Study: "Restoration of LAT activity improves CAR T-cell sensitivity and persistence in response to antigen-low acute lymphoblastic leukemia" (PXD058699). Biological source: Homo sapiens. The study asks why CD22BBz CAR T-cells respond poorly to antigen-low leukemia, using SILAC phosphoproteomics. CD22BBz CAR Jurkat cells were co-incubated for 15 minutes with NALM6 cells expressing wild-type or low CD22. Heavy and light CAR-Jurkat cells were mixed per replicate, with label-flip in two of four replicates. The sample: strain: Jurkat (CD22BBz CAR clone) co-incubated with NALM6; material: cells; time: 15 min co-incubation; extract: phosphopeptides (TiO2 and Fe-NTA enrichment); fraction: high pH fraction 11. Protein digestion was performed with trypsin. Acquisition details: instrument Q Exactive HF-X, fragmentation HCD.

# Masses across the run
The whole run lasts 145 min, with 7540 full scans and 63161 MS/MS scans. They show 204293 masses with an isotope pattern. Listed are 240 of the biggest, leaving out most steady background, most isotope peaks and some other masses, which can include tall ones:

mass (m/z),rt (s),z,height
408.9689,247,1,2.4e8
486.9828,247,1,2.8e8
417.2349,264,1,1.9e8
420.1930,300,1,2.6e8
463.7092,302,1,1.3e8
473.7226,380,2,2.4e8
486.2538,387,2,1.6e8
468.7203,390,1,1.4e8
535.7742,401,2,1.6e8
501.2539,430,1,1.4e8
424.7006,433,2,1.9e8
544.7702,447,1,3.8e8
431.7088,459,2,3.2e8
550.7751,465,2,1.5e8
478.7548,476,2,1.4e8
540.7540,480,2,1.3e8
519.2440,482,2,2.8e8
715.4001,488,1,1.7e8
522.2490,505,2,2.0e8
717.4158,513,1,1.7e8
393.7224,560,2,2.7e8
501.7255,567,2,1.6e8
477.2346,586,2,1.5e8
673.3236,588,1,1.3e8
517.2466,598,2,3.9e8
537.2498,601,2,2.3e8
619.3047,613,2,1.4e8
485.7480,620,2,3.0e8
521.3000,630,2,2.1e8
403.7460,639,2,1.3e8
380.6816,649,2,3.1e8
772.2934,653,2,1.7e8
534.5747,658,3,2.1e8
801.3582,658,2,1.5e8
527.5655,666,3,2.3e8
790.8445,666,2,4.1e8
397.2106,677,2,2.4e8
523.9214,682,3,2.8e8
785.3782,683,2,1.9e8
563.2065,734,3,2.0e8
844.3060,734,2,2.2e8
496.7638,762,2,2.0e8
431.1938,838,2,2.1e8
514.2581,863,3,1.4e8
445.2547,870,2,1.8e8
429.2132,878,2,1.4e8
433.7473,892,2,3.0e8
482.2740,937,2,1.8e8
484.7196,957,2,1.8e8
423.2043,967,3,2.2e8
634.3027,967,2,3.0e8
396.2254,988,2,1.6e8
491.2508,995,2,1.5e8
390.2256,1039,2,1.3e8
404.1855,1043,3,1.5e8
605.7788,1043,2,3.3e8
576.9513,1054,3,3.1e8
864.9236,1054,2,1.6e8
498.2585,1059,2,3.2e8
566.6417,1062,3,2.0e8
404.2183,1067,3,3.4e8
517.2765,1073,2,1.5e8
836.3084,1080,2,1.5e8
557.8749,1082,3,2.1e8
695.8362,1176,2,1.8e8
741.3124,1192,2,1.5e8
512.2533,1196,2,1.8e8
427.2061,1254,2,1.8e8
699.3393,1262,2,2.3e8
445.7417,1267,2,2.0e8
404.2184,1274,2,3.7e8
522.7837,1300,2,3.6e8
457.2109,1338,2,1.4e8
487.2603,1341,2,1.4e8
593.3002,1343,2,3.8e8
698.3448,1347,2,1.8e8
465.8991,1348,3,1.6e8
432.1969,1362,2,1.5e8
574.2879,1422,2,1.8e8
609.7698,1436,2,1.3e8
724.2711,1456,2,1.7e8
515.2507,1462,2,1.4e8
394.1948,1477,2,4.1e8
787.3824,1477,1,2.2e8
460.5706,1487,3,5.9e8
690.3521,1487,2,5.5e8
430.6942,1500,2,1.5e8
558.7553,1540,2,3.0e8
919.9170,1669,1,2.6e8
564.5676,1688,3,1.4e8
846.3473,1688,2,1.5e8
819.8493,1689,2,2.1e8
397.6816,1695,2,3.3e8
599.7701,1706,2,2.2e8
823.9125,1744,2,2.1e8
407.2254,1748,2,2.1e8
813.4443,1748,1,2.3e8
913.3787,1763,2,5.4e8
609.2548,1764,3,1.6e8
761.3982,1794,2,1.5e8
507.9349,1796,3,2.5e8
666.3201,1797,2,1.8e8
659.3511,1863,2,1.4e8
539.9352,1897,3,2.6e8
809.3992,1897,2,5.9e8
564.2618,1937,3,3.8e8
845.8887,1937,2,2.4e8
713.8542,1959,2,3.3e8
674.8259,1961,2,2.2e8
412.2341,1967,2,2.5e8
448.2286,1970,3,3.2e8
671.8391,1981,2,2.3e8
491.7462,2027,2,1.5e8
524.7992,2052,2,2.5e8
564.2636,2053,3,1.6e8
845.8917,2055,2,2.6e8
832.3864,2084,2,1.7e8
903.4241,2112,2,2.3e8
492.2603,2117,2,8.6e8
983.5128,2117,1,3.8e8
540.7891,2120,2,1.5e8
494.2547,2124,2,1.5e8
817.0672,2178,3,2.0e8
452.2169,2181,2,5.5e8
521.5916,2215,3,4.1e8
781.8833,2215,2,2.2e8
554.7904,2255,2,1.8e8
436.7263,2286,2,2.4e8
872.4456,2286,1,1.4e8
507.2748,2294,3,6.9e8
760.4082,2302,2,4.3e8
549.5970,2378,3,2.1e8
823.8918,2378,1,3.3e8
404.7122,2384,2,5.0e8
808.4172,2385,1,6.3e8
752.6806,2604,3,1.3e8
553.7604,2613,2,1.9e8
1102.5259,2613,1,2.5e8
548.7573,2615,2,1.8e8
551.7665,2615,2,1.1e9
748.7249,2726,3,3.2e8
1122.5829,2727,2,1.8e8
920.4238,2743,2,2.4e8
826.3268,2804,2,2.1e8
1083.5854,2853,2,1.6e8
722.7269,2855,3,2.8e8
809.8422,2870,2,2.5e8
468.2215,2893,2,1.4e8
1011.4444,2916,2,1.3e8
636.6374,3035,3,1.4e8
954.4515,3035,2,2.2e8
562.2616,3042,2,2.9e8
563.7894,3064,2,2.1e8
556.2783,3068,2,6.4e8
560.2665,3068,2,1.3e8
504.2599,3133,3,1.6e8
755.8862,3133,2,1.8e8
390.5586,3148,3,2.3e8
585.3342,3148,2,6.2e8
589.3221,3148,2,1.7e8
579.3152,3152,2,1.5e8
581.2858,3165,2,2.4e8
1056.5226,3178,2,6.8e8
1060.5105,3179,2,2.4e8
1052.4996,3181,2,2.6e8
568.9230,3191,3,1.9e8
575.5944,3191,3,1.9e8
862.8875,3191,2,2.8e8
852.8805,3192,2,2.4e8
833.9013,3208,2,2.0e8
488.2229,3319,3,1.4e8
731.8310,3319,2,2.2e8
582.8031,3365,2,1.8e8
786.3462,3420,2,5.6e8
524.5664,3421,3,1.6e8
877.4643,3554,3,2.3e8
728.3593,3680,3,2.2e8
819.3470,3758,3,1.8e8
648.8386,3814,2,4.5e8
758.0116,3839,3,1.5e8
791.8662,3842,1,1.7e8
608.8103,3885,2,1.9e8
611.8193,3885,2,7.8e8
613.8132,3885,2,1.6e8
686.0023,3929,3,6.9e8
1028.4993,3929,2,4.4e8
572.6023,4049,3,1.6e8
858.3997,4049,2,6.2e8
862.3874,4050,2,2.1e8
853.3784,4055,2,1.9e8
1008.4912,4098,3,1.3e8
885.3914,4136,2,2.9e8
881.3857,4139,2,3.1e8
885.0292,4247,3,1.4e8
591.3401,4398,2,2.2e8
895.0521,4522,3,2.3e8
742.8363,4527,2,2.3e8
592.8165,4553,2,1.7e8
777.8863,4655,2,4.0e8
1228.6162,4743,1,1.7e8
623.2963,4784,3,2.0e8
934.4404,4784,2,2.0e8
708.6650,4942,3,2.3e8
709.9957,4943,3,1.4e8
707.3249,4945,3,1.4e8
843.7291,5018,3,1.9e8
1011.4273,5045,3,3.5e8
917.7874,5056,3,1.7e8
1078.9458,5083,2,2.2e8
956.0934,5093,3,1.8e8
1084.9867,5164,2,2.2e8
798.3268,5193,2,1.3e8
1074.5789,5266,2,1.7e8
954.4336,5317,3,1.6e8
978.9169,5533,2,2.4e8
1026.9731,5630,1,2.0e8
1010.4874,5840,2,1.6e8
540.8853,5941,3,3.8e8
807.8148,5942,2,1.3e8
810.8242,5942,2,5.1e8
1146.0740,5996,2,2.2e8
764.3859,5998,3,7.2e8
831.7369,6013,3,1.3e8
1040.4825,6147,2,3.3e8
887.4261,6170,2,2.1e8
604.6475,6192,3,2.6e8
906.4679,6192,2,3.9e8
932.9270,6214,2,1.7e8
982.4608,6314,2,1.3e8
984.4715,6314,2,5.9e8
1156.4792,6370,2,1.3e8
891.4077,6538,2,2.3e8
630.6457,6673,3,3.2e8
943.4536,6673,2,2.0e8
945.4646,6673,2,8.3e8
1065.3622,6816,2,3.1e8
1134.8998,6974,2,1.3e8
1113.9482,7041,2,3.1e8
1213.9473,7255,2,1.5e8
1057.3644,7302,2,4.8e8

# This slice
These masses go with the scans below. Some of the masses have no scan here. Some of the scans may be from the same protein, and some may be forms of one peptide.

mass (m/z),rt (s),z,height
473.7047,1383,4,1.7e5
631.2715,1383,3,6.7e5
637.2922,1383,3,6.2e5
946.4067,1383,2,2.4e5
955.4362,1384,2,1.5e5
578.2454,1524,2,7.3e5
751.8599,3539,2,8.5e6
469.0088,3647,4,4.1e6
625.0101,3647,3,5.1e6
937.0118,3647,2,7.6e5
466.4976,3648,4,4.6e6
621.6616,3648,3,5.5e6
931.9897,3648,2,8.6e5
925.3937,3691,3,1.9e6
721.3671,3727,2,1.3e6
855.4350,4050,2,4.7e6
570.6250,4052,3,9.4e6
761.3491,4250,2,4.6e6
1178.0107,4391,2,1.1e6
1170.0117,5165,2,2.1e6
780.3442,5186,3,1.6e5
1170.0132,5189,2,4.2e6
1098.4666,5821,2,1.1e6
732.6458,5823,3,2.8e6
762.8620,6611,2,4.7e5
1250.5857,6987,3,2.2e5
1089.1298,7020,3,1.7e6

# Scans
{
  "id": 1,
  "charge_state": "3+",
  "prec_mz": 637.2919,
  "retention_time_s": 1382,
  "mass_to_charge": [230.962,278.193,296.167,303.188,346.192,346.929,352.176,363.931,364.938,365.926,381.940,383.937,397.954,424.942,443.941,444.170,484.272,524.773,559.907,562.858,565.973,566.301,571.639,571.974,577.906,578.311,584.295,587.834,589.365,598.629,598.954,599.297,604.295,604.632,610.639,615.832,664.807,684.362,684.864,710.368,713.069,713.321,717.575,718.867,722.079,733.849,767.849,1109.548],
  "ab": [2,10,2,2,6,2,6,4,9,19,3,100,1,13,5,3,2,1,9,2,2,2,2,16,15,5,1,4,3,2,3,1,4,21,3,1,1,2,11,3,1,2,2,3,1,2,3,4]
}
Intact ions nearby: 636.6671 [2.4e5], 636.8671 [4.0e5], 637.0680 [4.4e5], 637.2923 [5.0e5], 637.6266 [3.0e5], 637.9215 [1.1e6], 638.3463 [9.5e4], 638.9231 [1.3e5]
Sequence: GGR[+6.0201]S[+79.9663]PR[+6.0201]PGSSAPEHS[+79.9663]PR[+6.0201], probability 90%
Source protein: Serine/threonine-protein kinase ULK1 (ULK1, O75385)
Fragment matches:
278.193 y2
303.188 b6-98^2+
346.192 b4-98
352.176 b6^2+
444.170 b4
484.272 y4-98
604.632 p-98^3+
664.807 b13^2+
684.864 y13-98^2+
710.368 y6-98
733.849 y13^2+
767.849 b15-98^2+
1109.548 y11-98

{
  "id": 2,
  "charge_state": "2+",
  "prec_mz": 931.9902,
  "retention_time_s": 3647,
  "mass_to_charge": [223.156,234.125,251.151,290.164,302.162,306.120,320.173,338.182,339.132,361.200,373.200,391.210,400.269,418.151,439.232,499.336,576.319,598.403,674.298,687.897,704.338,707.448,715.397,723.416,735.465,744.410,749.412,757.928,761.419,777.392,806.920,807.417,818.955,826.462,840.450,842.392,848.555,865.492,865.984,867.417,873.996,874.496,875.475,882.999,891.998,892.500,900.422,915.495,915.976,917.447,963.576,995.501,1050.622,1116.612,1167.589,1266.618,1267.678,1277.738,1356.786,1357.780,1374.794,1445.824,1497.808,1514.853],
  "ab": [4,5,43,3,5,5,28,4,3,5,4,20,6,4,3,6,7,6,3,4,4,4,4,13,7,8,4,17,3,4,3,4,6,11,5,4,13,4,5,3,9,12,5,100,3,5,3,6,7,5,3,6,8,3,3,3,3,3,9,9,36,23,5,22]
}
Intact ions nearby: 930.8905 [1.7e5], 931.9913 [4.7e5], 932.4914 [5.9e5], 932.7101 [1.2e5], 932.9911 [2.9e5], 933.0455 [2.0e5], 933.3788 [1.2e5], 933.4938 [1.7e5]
Sequence: LHS[+79.9663]APNLSDLHVVRPK, probability 99%
Source protein: Serine/threonine-protein kinase ULK1 (ULK1, O75385)
Fragment matches:
223.156 a2
251.151 b2
320.173 b3-98
391.210 b4-98
400.269 y3
418.151 b3
499.336 y4
598.403 y5
687.897 y12^2+
715.397 b7-98
723.416 y13^2+
735.465 y6
757.928 y14-98^2+
761.419 b14-98^2+
806.920 y14^2+
807.417 y14^2+ iso1
826.462 y15-98^2+
848.555 y7
882.999 p-98^2+
917.447 b9-98
963.576 y8
1167.589 b11-98
1277.738 y11
1356.786 y12-18
1357.780 y12-18 iso1
1374.794 y12
1445.824 y13
1514.853 y14-98

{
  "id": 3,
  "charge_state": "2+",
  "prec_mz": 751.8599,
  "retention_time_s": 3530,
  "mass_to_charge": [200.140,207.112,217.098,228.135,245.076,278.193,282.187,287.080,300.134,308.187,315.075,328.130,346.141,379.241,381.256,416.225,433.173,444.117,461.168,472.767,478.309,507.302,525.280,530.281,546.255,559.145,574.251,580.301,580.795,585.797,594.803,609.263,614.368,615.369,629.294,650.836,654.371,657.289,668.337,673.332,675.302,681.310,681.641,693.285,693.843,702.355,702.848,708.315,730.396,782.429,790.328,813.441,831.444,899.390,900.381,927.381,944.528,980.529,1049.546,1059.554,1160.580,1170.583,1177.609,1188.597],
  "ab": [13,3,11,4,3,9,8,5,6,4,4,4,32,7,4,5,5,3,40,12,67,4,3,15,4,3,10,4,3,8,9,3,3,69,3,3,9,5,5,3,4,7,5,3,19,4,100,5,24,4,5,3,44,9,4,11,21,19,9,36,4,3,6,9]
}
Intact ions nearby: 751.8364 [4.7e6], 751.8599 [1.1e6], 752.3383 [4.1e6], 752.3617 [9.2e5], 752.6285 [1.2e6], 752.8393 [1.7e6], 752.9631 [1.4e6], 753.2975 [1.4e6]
Sequence: NLQS[+79.9663]PTQFQTPR[+6.0201], probability 90%
Source protein: Serine/threonine-protein kinase ULK1 (ULK1, O75385)
Fragment matches:
200.140 a2
228.135 b2
278.193 y2
379.241 y3
507.302 y4
525.280 y9-98^2+
629.294 y10-18^2+
654.371 y5
782.429 y6
980.529 y8
1049.546 y9-98
1177.609 y10-98

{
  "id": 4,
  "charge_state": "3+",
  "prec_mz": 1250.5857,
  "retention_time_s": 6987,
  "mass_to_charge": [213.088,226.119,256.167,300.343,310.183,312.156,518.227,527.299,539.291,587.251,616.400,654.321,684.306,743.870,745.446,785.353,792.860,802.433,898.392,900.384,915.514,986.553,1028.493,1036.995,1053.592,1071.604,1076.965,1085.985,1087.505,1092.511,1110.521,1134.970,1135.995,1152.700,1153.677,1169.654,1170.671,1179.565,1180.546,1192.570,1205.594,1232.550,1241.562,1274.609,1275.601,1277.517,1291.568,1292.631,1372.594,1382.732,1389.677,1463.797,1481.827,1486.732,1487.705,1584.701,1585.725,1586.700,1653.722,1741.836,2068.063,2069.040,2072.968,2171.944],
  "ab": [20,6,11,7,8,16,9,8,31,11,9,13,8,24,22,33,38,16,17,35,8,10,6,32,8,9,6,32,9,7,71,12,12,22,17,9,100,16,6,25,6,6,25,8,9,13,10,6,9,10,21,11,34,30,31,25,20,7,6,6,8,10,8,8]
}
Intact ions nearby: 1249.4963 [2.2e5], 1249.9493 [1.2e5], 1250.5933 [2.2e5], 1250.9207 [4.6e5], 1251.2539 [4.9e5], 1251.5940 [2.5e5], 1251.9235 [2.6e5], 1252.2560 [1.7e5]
Sequence: LAALK[+4.0251]DEPQTVPDVPSFGES[+79.9663]PPLS[+79.9663]PIDMDTQER[+6.0201], probability 90% or LAALK[+4.0251]DEPQTVPDVPS[+79.9663]FGESPPLS[+79.9663]PIDMDTQER[+6.0201], probability 10%
Source protein: Transcription factor JunD (JUND, P17535)
Fragment matches (best match):
213.088 internal-PD
226.119 internal-PQ
256.167 b3
310.183 y2
312.156 internal-VPD
518.227 internal-PSFGE
527.299 b10-18^2+
539.291 y4
616.400 b6
654.321 y5
743.870 y13-98^2+
745.446 b7
785.353 y6
792.860 y13^2+
900.384 y7
1053.592 b10-18
1071.604 b10
1085.985 y19-98^2+
1092.511 y9-18
1110.521 y9
1134.970 y19^2+
1170.671 b11
1241.562 y22-98^2+
1277.517 y10
1292.631 y11-98
1372.594 y11-18
1389.677 y12-98
1463.797 b14-18
1481.827 b14
1486.732 y13-98
1584.701 y13
1653.722 y14-98
2068.063 b20-98

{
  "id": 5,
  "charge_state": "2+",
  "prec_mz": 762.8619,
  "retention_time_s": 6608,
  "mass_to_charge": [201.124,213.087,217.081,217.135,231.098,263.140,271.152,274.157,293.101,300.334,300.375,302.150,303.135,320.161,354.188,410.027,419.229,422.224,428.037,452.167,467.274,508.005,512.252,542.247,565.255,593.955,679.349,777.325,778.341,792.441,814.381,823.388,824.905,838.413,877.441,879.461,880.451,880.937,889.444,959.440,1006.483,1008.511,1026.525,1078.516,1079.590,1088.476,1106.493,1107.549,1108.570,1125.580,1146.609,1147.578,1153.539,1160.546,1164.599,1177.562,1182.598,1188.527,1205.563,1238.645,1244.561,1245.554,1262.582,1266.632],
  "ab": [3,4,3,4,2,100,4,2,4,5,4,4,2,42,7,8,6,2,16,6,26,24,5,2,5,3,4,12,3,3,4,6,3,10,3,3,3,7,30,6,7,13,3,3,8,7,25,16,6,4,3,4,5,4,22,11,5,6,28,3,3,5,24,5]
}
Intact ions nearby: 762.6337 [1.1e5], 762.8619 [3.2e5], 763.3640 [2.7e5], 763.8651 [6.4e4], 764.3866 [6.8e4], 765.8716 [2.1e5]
Sequence: NRT[+79.9663]LPDLSEVGPF, probability 99%
Source protein: Serine/threonine-protein kinase ULK1 (ULK1, O75385)
Fragment matches:
201.124 internal-LS
213.087 internal-PD
217.081 internal-SE
263.140 y2
271.152 b2
302.150 y3-18
320.161 y3
354.188 b3-98
419.229 y4
452.167 b3
467.274 b4-98
542.247 internal-PDLSE
565.255 b4
679.349 b6-98
777.325 b6
792.441 b7-98
879.461 b8-98
959.440 b8-18
1008.511 b9-98
1088.476 b9-18
1106.493 b9
1164.599 b11-98
1177.562 a10
1188.527 b10-17
1205.563 b10
1244.561 b11-18
1245.554 b11-17
1262.582 b11

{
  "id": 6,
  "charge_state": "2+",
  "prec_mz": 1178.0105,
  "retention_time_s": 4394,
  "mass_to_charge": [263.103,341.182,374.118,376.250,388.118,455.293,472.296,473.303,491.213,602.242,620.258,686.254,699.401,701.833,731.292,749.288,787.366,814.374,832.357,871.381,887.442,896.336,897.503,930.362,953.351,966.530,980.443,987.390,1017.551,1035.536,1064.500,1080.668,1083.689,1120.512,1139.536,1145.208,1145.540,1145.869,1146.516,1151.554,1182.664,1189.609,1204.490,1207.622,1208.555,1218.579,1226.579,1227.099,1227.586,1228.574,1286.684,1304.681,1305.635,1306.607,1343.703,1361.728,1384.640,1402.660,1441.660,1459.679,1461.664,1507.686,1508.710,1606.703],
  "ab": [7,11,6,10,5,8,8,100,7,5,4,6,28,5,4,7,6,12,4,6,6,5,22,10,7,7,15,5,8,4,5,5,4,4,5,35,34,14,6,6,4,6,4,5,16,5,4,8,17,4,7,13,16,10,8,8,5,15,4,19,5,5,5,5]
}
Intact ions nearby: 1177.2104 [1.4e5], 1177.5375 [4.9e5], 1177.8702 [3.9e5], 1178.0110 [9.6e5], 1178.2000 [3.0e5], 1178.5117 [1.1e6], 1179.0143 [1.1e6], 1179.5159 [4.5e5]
Sequence: FDLDEEM[+15.9949]GPPGSS[+79.9663]PTPEPPQK[+4.0251], probability 98%
Source protein: Endonuclease 8-like 2 (NEIL2, Q969S2)
Fragment matches:
263.103 b2
374.118 internal-DEE
376.250 y3
455.293 y4-18
473.303 y4
491.213 b4
602.242 b5-18
620.258 b5
699.401 y6
701.833 y13^2+
731.292 b6-18
896.336 b7
897.503 y8
953.351 b8
966.530 y9-98
1064.500 y9
1204.490 b11
1207.622 y12-98
1208.555 y11
1304.681 y13-98
1384.640 y13-18
1402.660 y13
1441.660 y14-18
1459.679 y14
1606.703 y15

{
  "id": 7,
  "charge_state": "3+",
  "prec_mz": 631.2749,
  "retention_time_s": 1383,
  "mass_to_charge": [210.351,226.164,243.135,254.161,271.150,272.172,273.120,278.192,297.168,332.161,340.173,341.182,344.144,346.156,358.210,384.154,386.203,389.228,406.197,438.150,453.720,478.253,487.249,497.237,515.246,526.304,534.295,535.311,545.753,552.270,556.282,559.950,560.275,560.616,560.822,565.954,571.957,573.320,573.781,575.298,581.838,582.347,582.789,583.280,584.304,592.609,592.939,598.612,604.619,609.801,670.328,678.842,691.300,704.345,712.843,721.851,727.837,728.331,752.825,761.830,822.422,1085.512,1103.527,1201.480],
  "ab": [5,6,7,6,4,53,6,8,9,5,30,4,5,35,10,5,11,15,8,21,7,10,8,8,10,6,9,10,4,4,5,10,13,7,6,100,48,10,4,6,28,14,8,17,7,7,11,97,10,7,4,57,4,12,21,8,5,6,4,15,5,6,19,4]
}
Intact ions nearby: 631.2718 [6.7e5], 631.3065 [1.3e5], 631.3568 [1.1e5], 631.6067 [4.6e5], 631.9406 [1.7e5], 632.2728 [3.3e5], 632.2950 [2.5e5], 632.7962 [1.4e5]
Sequence: GGRS[+79.9663]PRPGSSAPEHS[+79.9663]PR, probability 90%
Source protein: Serine/threonine-protein kinase ULK1 (ULK1, O75385)
Fragment matches:
254.161 y2-18
271.150 b3
272.172 y2
297.168 b6-98^2+
340.173 b4-98
346.156 b6^2+
438.150 b4
478.253 y4-98
497.237 internal-PGSSAP
545.753 b11^2+
552.270 y11-98^2+
598.612 p-98^3+
609.801 b13-98^2+
678.842 y13-98^2+
691.300 b6
704.345 y6-98
727.837 y13^2+
761.830 b15-98^2+
1103.527 y11-98
1201.480 y11

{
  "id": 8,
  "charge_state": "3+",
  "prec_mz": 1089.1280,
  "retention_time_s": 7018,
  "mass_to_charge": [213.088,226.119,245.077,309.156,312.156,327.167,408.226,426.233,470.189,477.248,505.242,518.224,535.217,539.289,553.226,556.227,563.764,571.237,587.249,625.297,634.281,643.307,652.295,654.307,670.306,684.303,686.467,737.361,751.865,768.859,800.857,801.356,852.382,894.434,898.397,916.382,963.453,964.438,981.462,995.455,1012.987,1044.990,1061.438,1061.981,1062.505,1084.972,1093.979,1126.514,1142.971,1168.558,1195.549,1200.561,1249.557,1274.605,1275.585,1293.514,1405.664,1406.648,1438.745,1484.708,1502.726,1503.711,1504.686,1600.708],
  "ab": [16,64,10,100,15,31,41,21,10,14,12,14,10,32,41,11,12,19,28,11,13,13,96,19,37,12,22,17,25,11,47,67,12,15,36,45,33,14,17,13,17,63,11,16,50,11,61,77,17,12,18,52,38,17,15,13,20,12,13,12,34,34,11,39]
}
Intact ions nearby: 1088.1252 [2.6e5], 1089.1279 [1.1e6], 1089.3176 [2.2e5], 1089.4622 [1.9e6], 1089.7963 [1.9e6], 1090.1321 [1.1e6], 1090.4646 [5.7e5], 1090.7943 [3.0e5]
Sequence: DEPQTVPDVPSFGES[+79.9663]PPLS[+79.9663]PIDM[+15.9949]DTQER[+6.0201], probability 70% or DEPQTVPDVPS[+79.9663]FGESPPLS[+79.9663]PIDM[+15.9949]DTQER[+6.0201], probability 20%
Source protein: Transcription factor JunD (JUND, P17535)
Fragment matches (best match):
213.088 internal-PD
226.119 internal-PQ
245.077 b2
309.156 internal-PQT-18
312.156 internal-VPD
327.167 internal-PQT
426.233 internal-PQTV
470.189 b4
518.224 internal-PSFGE
539.289 y4
553.226 b5-18
563.764 y9^2+
571.237 b5
643.307 internal-PDVPSF
652.295 b6-18
670.306 b6
751.865 y13-98^2+
768.859 y13-64^2+
800.857 y13^2+
801.356 y6
852.382 y7-64
916.382 y7
963.453 b9-18
964.438 b9-17
981.462 b9
1093.979 y19-98^2+
1126.514 y9
1142.971 y19^2+
1195.549 y10-98
1249.557 y22-98^2+
1293.514 y10
1405.664 y12-98
1502.726 y13-98
1600.708 y13

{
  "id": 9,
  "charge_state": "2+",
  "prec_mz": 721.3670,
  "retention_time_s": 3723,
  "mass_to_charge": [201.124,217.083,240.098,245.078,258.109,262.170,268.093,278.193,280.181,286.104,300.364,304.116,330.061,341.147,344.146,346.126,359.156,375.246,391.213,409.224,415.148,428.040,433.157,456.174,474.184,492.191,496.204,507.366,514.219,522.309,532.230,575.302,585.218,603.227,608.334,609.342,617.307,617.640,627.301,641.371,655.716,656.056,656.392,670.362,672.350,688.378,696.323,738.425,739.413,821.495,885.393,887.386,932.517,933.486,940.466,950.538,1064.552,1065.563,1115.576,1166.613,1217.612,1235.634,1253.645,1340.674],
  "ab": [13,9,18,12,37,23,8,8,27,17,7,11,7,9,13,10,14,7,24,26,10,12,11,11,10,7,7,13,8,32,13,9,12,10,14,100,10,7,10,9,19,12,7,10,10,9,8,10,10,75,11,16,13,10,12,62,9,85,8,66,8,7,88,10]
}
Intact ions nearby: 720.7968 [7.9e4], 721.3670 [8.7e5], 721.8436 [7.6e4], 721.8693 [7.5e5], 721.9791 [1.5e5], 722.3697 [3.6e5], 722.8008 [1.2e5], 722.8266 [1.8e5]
Sequence: TSSTDEVLSLEEK[+4.0251], probability 99%
Source protein: Isoform E47 of Transcription factor E2-alpha (TCF3, P15923-2)
Fragment matches:
201.124 internal-LS
217.083 internal-TD
245.078 internal-DE
258.109 b3-18
262.170 y2-18
280.181 y2
286.104 internal-STD-18
304.116 internal-STD
344.146 internal-DEV
346.126 internal-TDE
359.156 b4-18
391.213 y3-18
409.224 y3
433.157 internal-STDE
474.184 b5-18
492.191 b5
522.309 y4
575.302 y10-17^2+
603.227 b6-18
609.342 y5
821.495 y7
950.538 y8
1065.563 y9
1166.613 y10
1235.634 y11-18
1253.645 y11
1340.674 y12

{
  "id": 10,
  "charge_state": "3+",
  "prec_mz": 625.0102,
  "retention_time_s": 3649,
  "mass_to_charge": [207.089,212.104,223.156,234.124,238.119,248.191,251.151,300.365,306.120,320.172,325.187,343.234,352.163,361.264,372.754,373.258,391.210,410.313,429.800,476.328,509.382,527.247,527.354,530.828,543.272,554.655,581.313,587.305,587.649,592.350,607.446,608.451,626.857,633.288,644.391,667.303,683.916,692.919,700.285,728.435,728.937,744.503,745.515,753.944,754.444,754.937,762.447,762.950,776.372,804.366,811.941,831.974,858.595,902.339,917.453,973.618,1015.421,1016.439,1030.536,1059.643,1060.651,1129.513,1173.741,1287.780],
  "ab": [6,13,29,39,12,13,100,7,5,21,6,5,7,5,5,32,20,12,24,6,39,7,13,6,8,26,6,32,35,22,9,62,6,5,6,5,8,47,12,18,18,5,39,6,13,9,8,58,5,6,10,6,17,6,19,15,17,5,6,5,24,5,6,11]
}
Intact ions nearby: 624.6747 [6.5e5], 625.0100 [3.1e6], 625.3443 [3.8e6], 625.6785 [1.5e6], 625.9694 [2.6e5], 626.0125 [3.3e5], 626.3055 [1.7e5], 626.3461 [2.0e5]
Against scan 2, the neutral mass is about 10.04 Da heavier. Shared peaks include that scan's b2. Moved by the same mass: that scan's y3 to 410.313, y4 to 509.382, y5 to 608.451, y6 to 745.515, y7 to 858.595.
Sequence: LHS[+79.9663]APNLSDLHVVR[+6.0201]PK[+4.0251], probability 99%
Source protein: Serine/threonine-protein kinase ULK1 (ULK1, O75385)
Fragment matches:
212.104 internal-PN
223.156 a2
248.191 y2
251.151 b2
320.172 b3-98
325.187 internal-PNL
361.264 internal-VVR[+6.0201]
373.258 y6^2+
391.210 b4-98
410.313 y3
429.800 y7^2+
509.382 y4
527.247 internal-PNLSD
530.828 y9^2+
592.350 p-98^3+
608.451 y5
633.288 b11^2+
644.391 y11^2+
683.916 y12-18^2+
692.919 y12^2+
700.285 b6
728.435 y13^2+
728.937 y13^2+ iso1
745.515 y6
762.950 y14-98^2+
811.941 y14^2+
858.595 y7
917.453 b9-98
973.618 y8
1015.421 b9
1030.536 b10-98
1060.651 y9
1173.741 y10
1287.780 y11

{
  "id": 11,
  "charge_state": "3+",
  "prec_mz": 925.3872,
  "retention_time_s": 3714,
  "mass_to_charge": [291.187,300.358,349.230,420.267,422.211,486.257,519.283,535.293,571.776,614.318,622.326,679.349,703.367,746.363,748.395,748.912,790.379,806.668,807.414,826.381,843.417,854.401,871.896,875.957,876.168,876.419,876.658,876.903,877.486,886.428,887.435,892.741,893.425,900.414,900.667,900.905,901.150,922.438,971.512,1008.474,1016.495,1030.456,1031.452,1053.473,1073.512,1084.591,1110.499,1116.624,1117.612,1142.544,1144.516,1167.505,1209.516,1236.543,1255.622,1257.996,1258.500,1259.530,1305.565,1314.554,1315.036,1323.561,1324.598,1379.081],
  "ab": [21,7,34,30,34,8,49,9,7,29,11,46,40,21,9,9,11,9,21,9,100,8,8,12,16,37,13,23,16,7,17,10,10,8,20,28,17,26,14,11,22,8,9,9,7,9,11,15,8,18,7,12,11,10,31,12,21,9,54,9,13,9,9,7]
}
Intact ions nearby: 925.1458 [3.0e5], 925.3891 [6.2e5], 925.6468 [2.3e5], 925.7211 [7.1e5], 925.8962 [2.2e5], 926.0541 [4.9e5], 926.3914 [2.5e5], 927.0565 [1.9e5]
Sequence: R[+6.0201]QPMPSPSEGS[+79.9663]LSS[+79.9663]GGMDQGSDAPAR[+6.0201], probability 70% or R[+6.0201]QPMPSPSEGS[+79.9663]LS[+79.9663]SGGMDQGSDAPAR[+6.0201], probability 25%
Source protein: Serine/threonine-protein kinase MRCK alpha (CDC42BPA, Q5VT25)
Fragment matches (best match):
291.187 b2
349.230 y3
420.267 y4
519.283 b4
535.293 y5
571.776 b11-98^2+
622.326 y6
679.349 y7
703.367 b6
790.379 y8-17
807.414 y8
922.438 y9
1016.495 b9
1053.473 y10
1073.512 b10
1110.499 y11
1142.544 b11-98
1167.505 y12
1236.543 y13-98
1255.622 b12-98
1323.561 y14-98

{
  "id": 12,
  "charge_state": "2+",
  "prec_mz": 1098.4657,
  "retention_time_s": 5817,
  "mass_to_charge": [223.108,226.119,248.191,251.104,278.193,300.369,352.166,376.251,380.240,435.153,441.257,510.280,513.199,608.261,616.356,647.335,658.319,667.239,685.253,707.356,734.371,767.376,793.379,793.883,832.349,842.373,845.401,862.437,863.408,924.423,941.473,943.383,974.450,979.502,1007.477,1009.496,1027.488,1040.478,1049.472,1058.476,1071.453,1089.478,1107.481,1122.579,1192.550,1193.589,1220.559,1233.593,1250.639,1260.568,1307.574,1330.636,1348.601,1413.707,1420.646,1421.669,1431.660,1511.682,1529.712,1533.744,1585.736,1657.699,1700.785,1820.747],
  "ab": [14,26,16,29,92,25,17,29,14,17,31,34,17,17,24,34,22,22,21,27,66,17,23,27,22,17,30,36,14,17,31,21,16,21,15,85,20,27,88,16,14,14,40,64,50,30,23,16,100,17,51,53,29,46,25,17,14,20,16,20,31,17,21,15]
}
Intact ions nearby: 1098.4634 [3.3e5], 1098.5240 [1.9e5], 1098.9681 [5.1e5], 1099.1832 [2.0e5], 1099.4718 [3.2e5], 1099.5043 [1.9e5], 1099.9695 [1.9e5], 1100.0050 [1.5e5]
Sequence: YSFDGDYGALFQSHS[+79.9663]YPR[+6.0201], probability 99%
Source protein: Leucine-rich repeat and fibronectin type III domain-containing protein 1 (LRFN1, Q9P244)
Fragment matches:
223.108 a2
251.104 b2
278.193 y2
435.153 internal-FDGD
441.257 y3
510.280 y4-98
513.199 b4
608.261 y4
647.335 y5-98
667.239 b6-18
685.253 b6
707.356 y12-98^2+
734.371 y6-98
793.379 y14-98^2+
793.883 y14-98^2+ iso1
832.349 y6
842.373 y14^2+
862.437 y7-98
924.423 y16-98^2+
943.383 y7-17
1009.496 y8-98
1049.472 p-98^2+
1071.453 b10-18
1107.481 y8
1122.579 y9-98
1220.559 y9
1250.639 y11-98
1348.601 y11
1413.707 y12-98
1511.682 y12
1585.736 y14-98
1657.699 b15-98
1700.785 y15-98
1820.747 b16-98

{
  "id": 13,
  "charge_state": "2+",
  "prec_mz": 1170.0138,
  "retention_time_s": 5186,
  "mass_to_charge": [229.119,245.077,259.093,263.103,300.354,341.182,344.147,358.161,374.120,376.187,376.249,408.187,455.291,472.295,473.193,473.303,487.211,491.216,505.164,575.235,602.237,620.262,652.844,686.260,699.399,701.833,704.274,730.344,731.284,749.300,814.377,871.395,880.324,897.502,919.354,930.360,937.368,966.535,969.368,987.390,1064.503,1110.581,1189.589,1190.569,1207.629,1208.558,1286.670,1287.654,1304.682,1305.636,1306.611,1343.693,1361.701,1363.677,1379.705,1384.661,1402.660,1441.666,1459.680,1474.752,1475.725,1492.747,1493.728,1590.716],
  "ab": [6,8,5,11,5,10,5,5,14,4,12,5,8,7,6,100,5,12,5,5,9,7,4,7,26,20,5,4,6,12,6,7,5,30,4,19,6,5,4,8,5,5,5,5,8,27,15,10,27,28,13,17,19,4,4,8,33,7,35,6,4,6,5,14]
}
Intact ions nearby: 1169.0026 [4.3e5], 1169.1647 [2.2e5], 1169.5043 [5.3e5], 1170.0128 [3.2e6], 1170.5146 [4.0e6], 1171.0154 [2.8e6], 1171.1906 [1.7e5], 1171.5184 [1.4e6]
Relative to scan 6, this peptide measures about 15.99 Da lighter. The peaks in common include scan 6's y4, y6, y8, y9, y11, y13, y13^2+ and y14. Moved by the same mass: scan 6's b8 to 937.368, y15 to 1590.716.
Sequence: FDLDEEMGPPGSS[+79.9663]PTPEPPQK[+4.0251], probability 98%
Source protein: Endonuclease 8-like 2 (NEIL2, Q969S2)
Fragment matches:
229.119 internal-DL
245.077 internal-DE
259.093 internal-EE
263.103 b2
344.147 internal-DLD
358.161 internal-LDE
374.120 internal-DEE
376.187 b3
376.249 y3
455.291 y4-18
473.193 internal-DLDE
473.303 y4
491.216 b4
505.164 internal-DEEM
620.262 b5
652.844 y13-98^2+
699.399 y6
701.833 y13^2+
730.344 y14^2+
731.284 b6-18
749.300 b6
897.502 y8
919.354 b8-18
937.368 b8
1064.503 y9
1110.581 y11-98
1207.629 y12-98
1208.558 y11
1304.682 y13-98
1361.701 y14-98
1384.661 y13-18
1402.660 y13
1441.666 y14-18
1459.680 y14
1492.747 y15-98
1590.716 y15

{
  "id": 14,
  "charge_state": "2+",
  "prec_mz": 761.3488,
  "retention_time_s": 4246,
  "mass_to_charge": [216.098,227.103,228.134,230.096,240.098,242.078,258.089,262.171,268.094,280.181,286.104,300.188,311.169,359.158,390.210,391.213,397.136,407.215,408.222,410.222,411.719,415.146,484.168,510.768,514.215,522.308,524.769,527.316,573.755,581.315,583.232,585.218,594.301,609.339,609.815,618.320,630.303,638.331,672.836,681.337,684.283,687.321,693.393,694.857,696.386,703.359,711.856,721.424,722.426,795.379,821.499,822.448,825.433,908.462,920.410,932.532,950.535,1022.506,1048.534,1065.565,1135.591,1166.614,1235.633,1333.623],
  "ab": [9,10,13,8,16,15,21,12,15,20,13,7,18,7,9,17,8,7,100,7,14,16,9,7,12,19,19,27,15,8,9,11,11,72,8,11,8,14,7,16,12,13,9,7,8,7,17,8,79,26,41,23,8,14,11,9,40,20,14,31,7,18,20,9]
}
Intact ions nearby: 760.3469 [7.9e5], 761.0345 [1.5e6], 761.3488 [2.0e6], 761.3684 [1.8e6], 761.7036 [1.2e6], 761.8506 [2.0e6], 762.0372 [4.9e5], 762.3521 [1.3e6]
Relative to scan 9, the neutral mass is about 79.96 Da heavier. Shared peaks include scan 9's y2, y4, y5, y7, y8, y9 and y10. Moved by the same mass: that scan's y11 to 1333.623.
Sequence: TSS[+79.9663]TDEVLSLEEK[+4.0251], probability 95%
Source protein: Isoform E47 of Transcription factor E2-alpha (TCF3, P15923-2)
Fragment matches:
262.171 y2-18
280.181 y2
359.158 b4-98
391.213 y3-18
522.308 y4
524.769 y9-17^2+
609.339 y5
618.320 y11-98^2+
722.426 y6
821.499 y7
932.532 y8-18
950.535 y8
1048.534 y9-17
1065.565 y9
1166.614 y10
1235.633 y11-98
1333.623 y11

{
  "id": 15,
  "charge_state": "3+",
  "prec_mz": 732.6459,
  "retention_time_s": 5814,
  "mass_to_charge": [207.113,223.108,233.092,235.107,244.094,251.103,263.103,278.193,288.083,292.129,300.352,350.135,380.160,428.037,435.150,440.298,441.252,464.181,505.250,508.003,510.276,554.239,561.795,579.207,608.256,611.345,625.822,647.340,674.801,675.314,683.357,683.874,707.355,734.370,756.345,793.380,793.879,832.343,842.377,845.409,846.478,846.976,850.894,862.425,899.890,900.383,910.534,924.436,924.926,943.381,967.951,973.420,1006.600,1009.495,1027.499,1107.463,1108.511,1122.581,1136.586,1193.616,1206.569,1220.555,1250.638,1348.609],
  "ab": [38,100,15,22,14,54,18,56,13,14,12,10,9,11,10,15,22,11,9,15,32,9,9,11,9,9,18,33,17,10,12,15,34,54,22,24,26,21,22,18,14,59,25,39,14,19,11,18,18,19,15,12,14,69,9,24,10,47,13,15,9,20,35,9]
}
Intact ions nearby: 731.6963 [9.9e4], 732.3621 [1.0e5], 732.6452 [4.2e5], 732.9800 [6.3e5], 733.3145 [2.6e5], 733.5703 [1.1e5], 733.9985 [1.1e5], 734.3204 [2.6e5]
Same neutral mass as scan 12, in a different charge state and at about the same time. The peaks in common include that scan's y2, y3, y4, y6, y8, y9, y11 and y14^2+.
Sequence: YSFDGDYGALFQSHS[+79.9663]YPR[+6.0201], probability 99%
Source protein: Leucine-rich repeat and fibronectin type III domain-containing protein 1 (LRFN1, Q9P244)
Fragment matches:
207.113 internal-SF-28
223.108 a2
233.092 b2-18
235.107 internal-SF
251.103 b2
263.103 internal-FD
278.193 y2
288.083 internal-DGD
292.129 internal-YGA
350.135 internal-SFD
380.160 b3-18
435.150 internal-FDGD
441.252 y3
505.250 y8-98^2+
510.276 y4-98
554.239 y8^2+
561.795 y9-98^2+
608.256 y4
625.822 y11-98^2+
647.340 y5-98
674.801 y11^2+
707.355 y12-98^2+
734.370 y6-98
756.345 y12^2+
793.380 y14-98^2+
793.879 y14-98^2+ iso1
832.343 y6
842.377 y14^2+
850.894 y15-98^2+
862.425 y7-98
899.890 y15^2+
924.436 y16-98^2+
943.381 y7-17
967.951 y17-98^2+
973.420 y16^2+
1009.495 y8-98
1107.463 y8
1122.581 y9-98
1193.616 y10-98
1220.555 y9
1250.638 y11-98
1348.609 y11

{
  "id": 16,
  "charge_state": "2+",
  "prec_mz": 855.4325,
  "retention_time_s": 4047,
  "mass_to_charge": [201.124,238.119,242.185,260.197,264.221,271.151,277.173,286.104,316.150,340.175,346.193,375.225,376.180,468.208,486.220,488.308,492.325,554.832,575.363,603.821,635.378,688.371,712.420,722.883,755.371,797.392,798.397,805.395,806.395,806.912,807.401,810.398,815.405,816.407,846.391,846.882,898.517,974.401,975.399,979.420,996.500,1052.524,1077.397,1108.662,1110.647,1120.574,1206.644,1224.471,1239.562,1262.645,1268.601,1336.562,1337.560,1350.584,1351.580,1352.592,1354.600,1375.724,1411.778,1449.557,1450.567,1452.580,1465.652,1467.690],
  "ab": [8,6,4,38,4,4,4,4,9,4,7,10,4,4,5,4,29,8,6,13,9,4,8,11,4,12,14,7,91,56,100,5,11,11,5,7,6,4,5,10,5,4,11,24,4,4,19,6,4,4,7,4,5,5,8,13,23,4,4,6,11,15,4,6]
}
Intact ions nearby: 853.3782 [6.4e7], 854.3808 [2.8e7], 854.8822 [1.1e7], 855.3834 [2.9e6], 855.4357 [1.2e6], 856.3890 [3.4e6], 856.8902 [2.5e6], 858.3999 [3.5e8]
Sequence: TVDSTPLSVHT[+79.9663]PTLR[+6.0201], probability 99%
Source protein: Serine/threonine-protein kinase MRCK alpha (CDC42BPA, Q5VT25)
Fragment matches:
201.124 b2
316.150 b3
486.220 b5-18
492.325 y4
554.832 y10-98^2+
575.363 y5-98
603.821 y10^2+
712.420 y6-98
755.371 y13^2+
810.398 y6
898.517 y8-98
996.500 y8
1108.662 y10-98
1120.574 b11-98
1206.644 y10
1411.778 y13-98

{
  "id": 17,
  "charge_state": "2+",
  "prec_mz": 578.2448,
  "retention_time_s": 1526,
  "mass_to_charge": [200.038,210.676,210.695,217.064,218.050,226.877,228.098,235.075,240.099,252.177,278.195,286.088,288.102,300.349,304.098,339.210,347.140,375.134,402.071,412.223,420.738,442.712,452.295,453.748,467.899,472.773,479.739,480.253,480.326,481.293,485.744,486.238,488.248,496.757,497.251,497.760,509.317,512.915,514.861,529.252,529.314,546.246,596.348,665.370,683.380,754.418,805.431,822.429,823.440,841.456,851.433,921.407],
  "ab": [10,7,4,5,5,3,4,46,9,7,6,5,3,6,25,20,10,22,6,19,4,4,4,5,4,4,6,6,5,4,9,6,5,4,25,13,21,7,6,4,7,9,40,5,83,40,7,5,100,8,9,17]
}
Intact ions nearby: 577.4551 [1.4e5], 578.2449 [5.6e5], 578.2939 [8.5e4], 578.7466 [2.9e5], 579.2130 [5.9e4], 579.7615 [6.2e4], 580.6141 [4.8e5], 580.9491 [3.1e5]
Sequence: SM[+15.9949]S[+79.9663]ASSGLSAR[+6.0201], probability 99%
Source protein: Serine/threonine-protein kinase MRCK alpha (CDC42BPA, Q5VT25)
Fragment matches:
217.064 b2-18
235.075 b2
252.177 y2
304.098 b3-98
339.210 y3
375.134 b4-98
402.071 b3
412.223 y9-98^2+
452.295 y4
485.744 y10-98^2+
509.317 y5
546.246 p-64^2+
596.348 y6
665.370 y7-18
683.380 y7
754.418 y8
823.440 y9-98

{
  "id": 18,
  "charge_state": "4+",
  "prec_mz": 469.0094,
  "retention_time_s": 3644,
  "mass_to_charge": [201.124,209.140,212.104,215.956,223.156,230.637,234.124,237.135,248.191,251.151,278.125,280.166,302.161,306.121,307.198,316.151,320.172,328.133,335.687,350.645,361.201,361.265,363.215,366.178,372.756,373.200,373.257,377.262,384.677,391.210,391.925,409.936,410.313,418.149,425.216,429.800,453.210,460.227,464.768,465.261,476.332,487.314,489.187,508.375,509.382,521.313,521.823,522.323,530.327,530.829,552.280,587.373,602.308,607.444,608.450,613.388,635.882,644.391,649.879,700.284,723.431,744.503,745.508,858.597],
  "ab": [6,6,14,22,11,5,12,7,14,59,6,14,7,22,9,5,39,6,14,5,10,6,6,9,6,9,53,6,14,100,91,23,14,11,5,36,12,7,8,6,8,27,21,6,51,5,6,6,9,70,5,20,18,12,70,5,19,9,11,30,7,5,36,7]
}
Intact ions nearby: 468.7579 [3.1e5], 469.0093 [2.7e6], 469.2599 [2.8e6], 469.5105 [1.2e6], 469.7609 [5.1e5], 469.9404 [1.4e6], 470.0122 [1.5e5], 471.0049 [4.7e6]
Same neutral mass as scan 10, at another charge and at about the same time. Shared peaks include that scan's y4, y5, y6, y6^2+, y7, y7^2+, y9^2+ and y11^2+.
Sequence: LHS[+79.9663]APNLSDLHVVR[+6.0201]PK[+4.0251], probability 99%
Source protein: Serine/threonine-protein kinase ULK1 (ULK1, O75385)
Fragment matches:
201.124 internal-LS
209.140 internal-HV-28
212.104 internal-PN
223.156 a2
237.135 internal-HV
248.191 y2
251.151 b2
316.151 internal-LSD
320.172 b3-98
350.645 b6^2+
361.265 internal-VVR[+6.0201]
366.178 internal-DLH
373.257 y6^2+
391.210 b4-98
410.313 y3
418.149 b3
429.800 y7^2+
453.210 internal-SDLH
487.314 y8^2+
489.187 b4
509.382 y4
521.823 y9-18^2+
522.323 y9-18^2+ iso1
530.829 y9^2+
587.373 y10^2+
602.308 b6-98
608.450 y5
635.882 y11-17^2+
644.391 y11^2+
700.284 b6
745.508 y6
858.597 y7

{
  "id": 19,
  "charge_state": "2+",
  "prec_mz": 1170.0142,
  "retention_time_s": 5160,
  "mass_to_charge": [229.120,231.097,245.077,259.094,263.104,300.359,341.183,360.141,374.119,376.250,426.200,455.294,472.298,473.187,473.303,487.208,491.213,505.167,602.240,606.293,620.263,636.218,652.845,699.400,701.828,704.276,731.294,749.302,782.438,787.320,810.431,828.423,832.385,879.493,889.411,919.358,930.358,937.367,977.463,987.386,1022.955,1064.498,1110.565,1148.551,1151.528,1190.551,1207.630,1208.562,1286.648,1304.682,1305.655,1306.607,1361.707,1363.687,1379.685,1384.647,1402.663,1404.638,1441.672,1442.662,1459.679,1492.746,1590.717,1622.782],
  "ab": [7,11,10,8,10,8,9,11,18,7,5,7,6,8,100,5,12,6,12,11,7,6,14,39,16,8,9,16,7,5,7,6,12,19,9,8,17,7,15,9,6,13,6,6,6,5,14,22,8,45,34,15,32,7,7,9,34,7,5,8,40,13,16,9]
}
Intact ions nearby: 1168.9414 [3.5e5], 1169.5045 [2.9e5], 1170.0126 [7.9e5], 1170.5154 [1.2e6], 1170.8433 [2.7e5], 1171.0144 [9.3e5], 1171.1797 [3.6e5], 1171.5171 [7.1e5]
Same precursor as scan 13 and at about the same time. A modification may sit on another residue here, which would move the fragments between the two sites. The peaks in common include that scan's y4, y6, y9, y11, y13, y13^2+, y14 and y15.
Sequence: FDLDEEMGPPGSSPT[+79.9663]PEPPQK[+4.0251], probability 99%
Source protein: Endonuclease 8-like 2 (NEIL2, Q969S2)
Fragment matches:
229.120 internal-DL
231.097 internal-EE-28
245.077 internal-DE
259.094 internal-EE
263.104 b2
374.119 internal-DEE
376.250 y3
426.200 internal-PPGSS
455.294 y4-18
473.187 internal-DLDE
473.303 y4
491.213 b4
505.167 internal-PT[+79.9663]PE
602.240 b5-18
620.263 b5
652.845 y13-98^2+
699.400 y6
701.828 y13^2+
731.294 b6-18
749.302 b6
782.438 y7-98
879.493 y8-98
919.358 b8-18
937.367 b8
977.463 y8
1064.498 y9
1110.565 y11-98
1151.528 y10
1190.551 y11-18
1207.630 y12-98
1208.562 y11
1304.682 y13-98
1361.707 y14-98
1384.647 y13-18
1402.663 y13
1441.672 y14-18
1442.662 y14-17
1459.679 y14
1492.746 y15-98
1590.717 y15

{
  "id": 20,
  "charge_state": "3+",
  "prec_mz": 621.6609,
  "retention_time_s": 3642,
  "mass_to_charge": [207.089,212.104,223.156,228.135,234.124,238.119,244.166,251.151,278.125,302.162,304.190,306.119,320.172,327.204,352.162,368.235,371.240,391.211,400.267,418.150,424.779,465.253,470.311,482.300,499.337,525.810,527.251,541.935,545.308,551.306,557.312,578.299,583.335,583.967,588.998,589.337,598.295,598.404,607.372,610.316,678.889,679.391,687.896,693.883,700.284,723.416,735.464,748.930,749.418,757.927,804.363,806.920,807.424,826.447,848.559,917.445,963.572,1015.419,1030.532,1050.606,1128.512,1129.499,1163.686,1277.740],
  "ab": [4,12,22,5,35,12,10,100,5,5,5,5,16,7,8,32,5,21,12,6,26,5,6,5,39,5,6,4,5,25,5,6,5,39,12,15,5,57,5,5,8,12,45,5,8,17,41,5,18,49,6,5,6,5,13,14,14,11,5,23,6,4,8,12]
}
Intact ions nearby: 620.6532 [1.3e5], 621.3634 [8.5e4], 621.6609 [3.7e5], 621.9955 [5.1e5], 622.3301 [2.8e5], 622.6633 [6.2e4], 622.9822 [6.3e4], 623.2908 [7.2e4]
Same neutral mass as scan 2, in a different charge state and at about the same time. The peaks in common include that scan's y5, y6, y7, y8, y11, y12^2+, y13^2+ and y14^2+.
Sequence: LHS[+79.9663]APNLSDLHVVRPK, probability 99%
Source protein: Serine/threonine-protein kinase ULK1 (ULK1, O75385)
Fragment matches:
212.104 internal-PN
223.156 a2
228.135 internal-NL
244.166 y2
251.151 b2
320.172 b3-98
368.235 y6^2+
391.211 b4-98
400.267 y3
418.150 b3
424.779 y7^2+
499.337 y4
525.810 y9^2+
527.251 internal-PNLSD
583.967 y15^3+
588.998 p-98^3+
589.337 p-98^3+ iso1
598.404 y5
678.889 y12-18^2+
679.391 y12-17^2+
687.896 y12^2+
700.284 b6
723.416 y13^2+
735.464 y6
757.927 y14-98^2+
806.920 y14^2+
807.424 y14^2+ iso1
848.559 y7
917.445 b9-98
963.572 y8
1015.419 b9
1030.532 b10-98
1050.606 y9
1128.512 b10
1163.686 y10
1277.740 y11

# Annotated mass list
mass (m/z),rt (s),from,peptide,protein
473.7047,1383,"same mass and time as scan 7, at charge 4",GGRS[+79.9663]PRPGSSAPEHS[+79.9663]PR,ULK1
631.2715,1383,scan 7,GGRS[+79.9663]PRPGSSAPEHS[+79.9663]PR,ULK1
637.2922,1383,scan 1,GGR[+6.0201]S[+79.9663]PR[+6.0201]PGSSAPEHS[+79.9663]PR[+6.0201],ULK1
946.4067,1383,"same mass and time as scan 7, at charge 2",GGRS[+79.9663]PRPGSSAPEHS[+79.9663]PR,ULK1
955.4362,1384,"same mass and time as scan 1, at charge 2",GGR[+6.0201]S[+79.9663]PR[+6.0201]PGSSAPEHS[+79.9663]PR[+6.0201],ULK1
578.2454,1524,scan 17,SM[+15.9949]S[+79.9663]ASSGLSAR[+6.0201],CDC42BPA
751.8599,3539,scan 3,NLQS[+79.9663]PTQFQTPR[+6.0201],ULK1
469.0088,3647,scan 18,LHS[+79.9663]APNLSDLHVVR[+6.0201]PK[+4.0251],ULK1
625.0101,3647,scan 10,LHS[+79.9663]APNLSDLHVVR[+6.0201]PK[+4.0251],ULK1
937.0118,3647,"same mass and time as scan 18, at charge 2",LHS[+79.9663]APNLSDLHVVR[+6.0201]PK[+4.0251],ULK1
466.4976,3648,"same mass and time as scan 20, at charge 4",LHS[+79.9663]APNLSDLHVVRPK,ULK1
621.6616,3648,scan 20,LHS[+79.9663]APNLSDLHVVRPK,ULK1
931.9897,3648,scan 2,LHS[+79.9663]APNLSDLHVVRPK,ULK1
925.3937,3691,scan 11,R[+6.0201]QPMPSPSEGS[+79.9663]LSS[+79.9663]GGMDQGSDAPAR[+6.0201] (site uncertain),CDC42BPA
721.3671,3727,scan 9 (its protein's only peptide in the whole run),TSSTDEVLSLEEK[+4.0251],TCF3 (rests on one peptide)
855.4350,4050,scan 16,TVDSTPLSVHT[+79.9663]PTLR[+6.0201],CDC42BPA
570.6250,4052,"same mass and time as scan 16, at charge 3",TVDSTPLSVHT[+79.9663]PTLR[+6.0201],CDC42BPA
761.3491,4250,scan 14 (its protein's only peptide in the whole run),TSS[+79.9663]TDEVLSLEEK[+4.0251],TCF3 (rests on one peptide)
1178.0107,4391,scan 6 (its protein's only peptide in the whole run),FDLDEEM[+15.9949]GPPGSS[+79.9663]PTPEPPQK[+4.0251],NEIL2 (rests on one peptide)
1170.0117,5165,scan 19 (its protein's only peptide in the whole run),FDLDEEMGPPGSSPT[+79.9663]PEPPQK[+4.0251],NEIL2 (rests on one peptide)
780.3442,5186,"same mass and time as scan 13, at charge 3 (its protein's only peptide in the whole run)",FDLDEEMGPPGSS[+79.9663]PTPEPPQK[+4.0251],NEIL2 (rests on one peptide)
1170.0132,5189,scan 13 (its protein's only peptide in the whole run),FDLDEEMGPPGSS[+79.9663]PTPEPPQK[+4.0251],NEIL2 (rests on one peptide)
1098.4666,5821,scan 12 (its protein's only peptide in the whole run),YSFDGDYGALFQSHS[+79.9663]YPR[+6.0201],LRFN1 (rests on one peptide)
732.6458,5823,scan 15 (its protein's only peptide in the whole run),YSFDGDYGALFQSHS[+79.9663]YPR[+6.0201],LRFN1 (rests on one peptide)
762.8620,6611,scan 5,NRT[+79.9663]LPDLSEVGPF,ULK1
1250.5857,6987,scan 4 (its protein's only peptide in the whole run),LAALK[+4.0251]DEPQTVPDVPSFGES[+79.9663]PPLS[+79.9663]PIDMDTQER[+6.0201] (site uncertain),JUND (rests on one peptide)
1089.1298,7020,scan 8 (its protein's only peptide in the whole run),DEPQTVPDVPSFGES[+79.9663]PPLS[+79.9663]PIDM[+15.9949]DTQER[+6.0201] (site uncertain),JUND (rests on one peptide)

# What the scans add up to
- Scans 1, 2, 3, 5, 7, 10, 18 and 20: 4 peptides of Serine/threonine-protein kinase ULK1 (ULK1, O75385). These scans cover residues 447-458, 530-546, 554-569 and 658-670 of its 1050 residues.
- Scans 4 and 8: 2 peptides of Transcription factor JunD (JUND, P17535). These scans cover residues 236-268 of its 347 residues.
- Scans 11, 16 and 17: 3 peptides of Serine/threonine-protein kinase MRCK alpha (CDC42BPA, Q5VT25). These scans cover residues 982-996, 1627-1637 and 1659-1684 of its 1732 residues.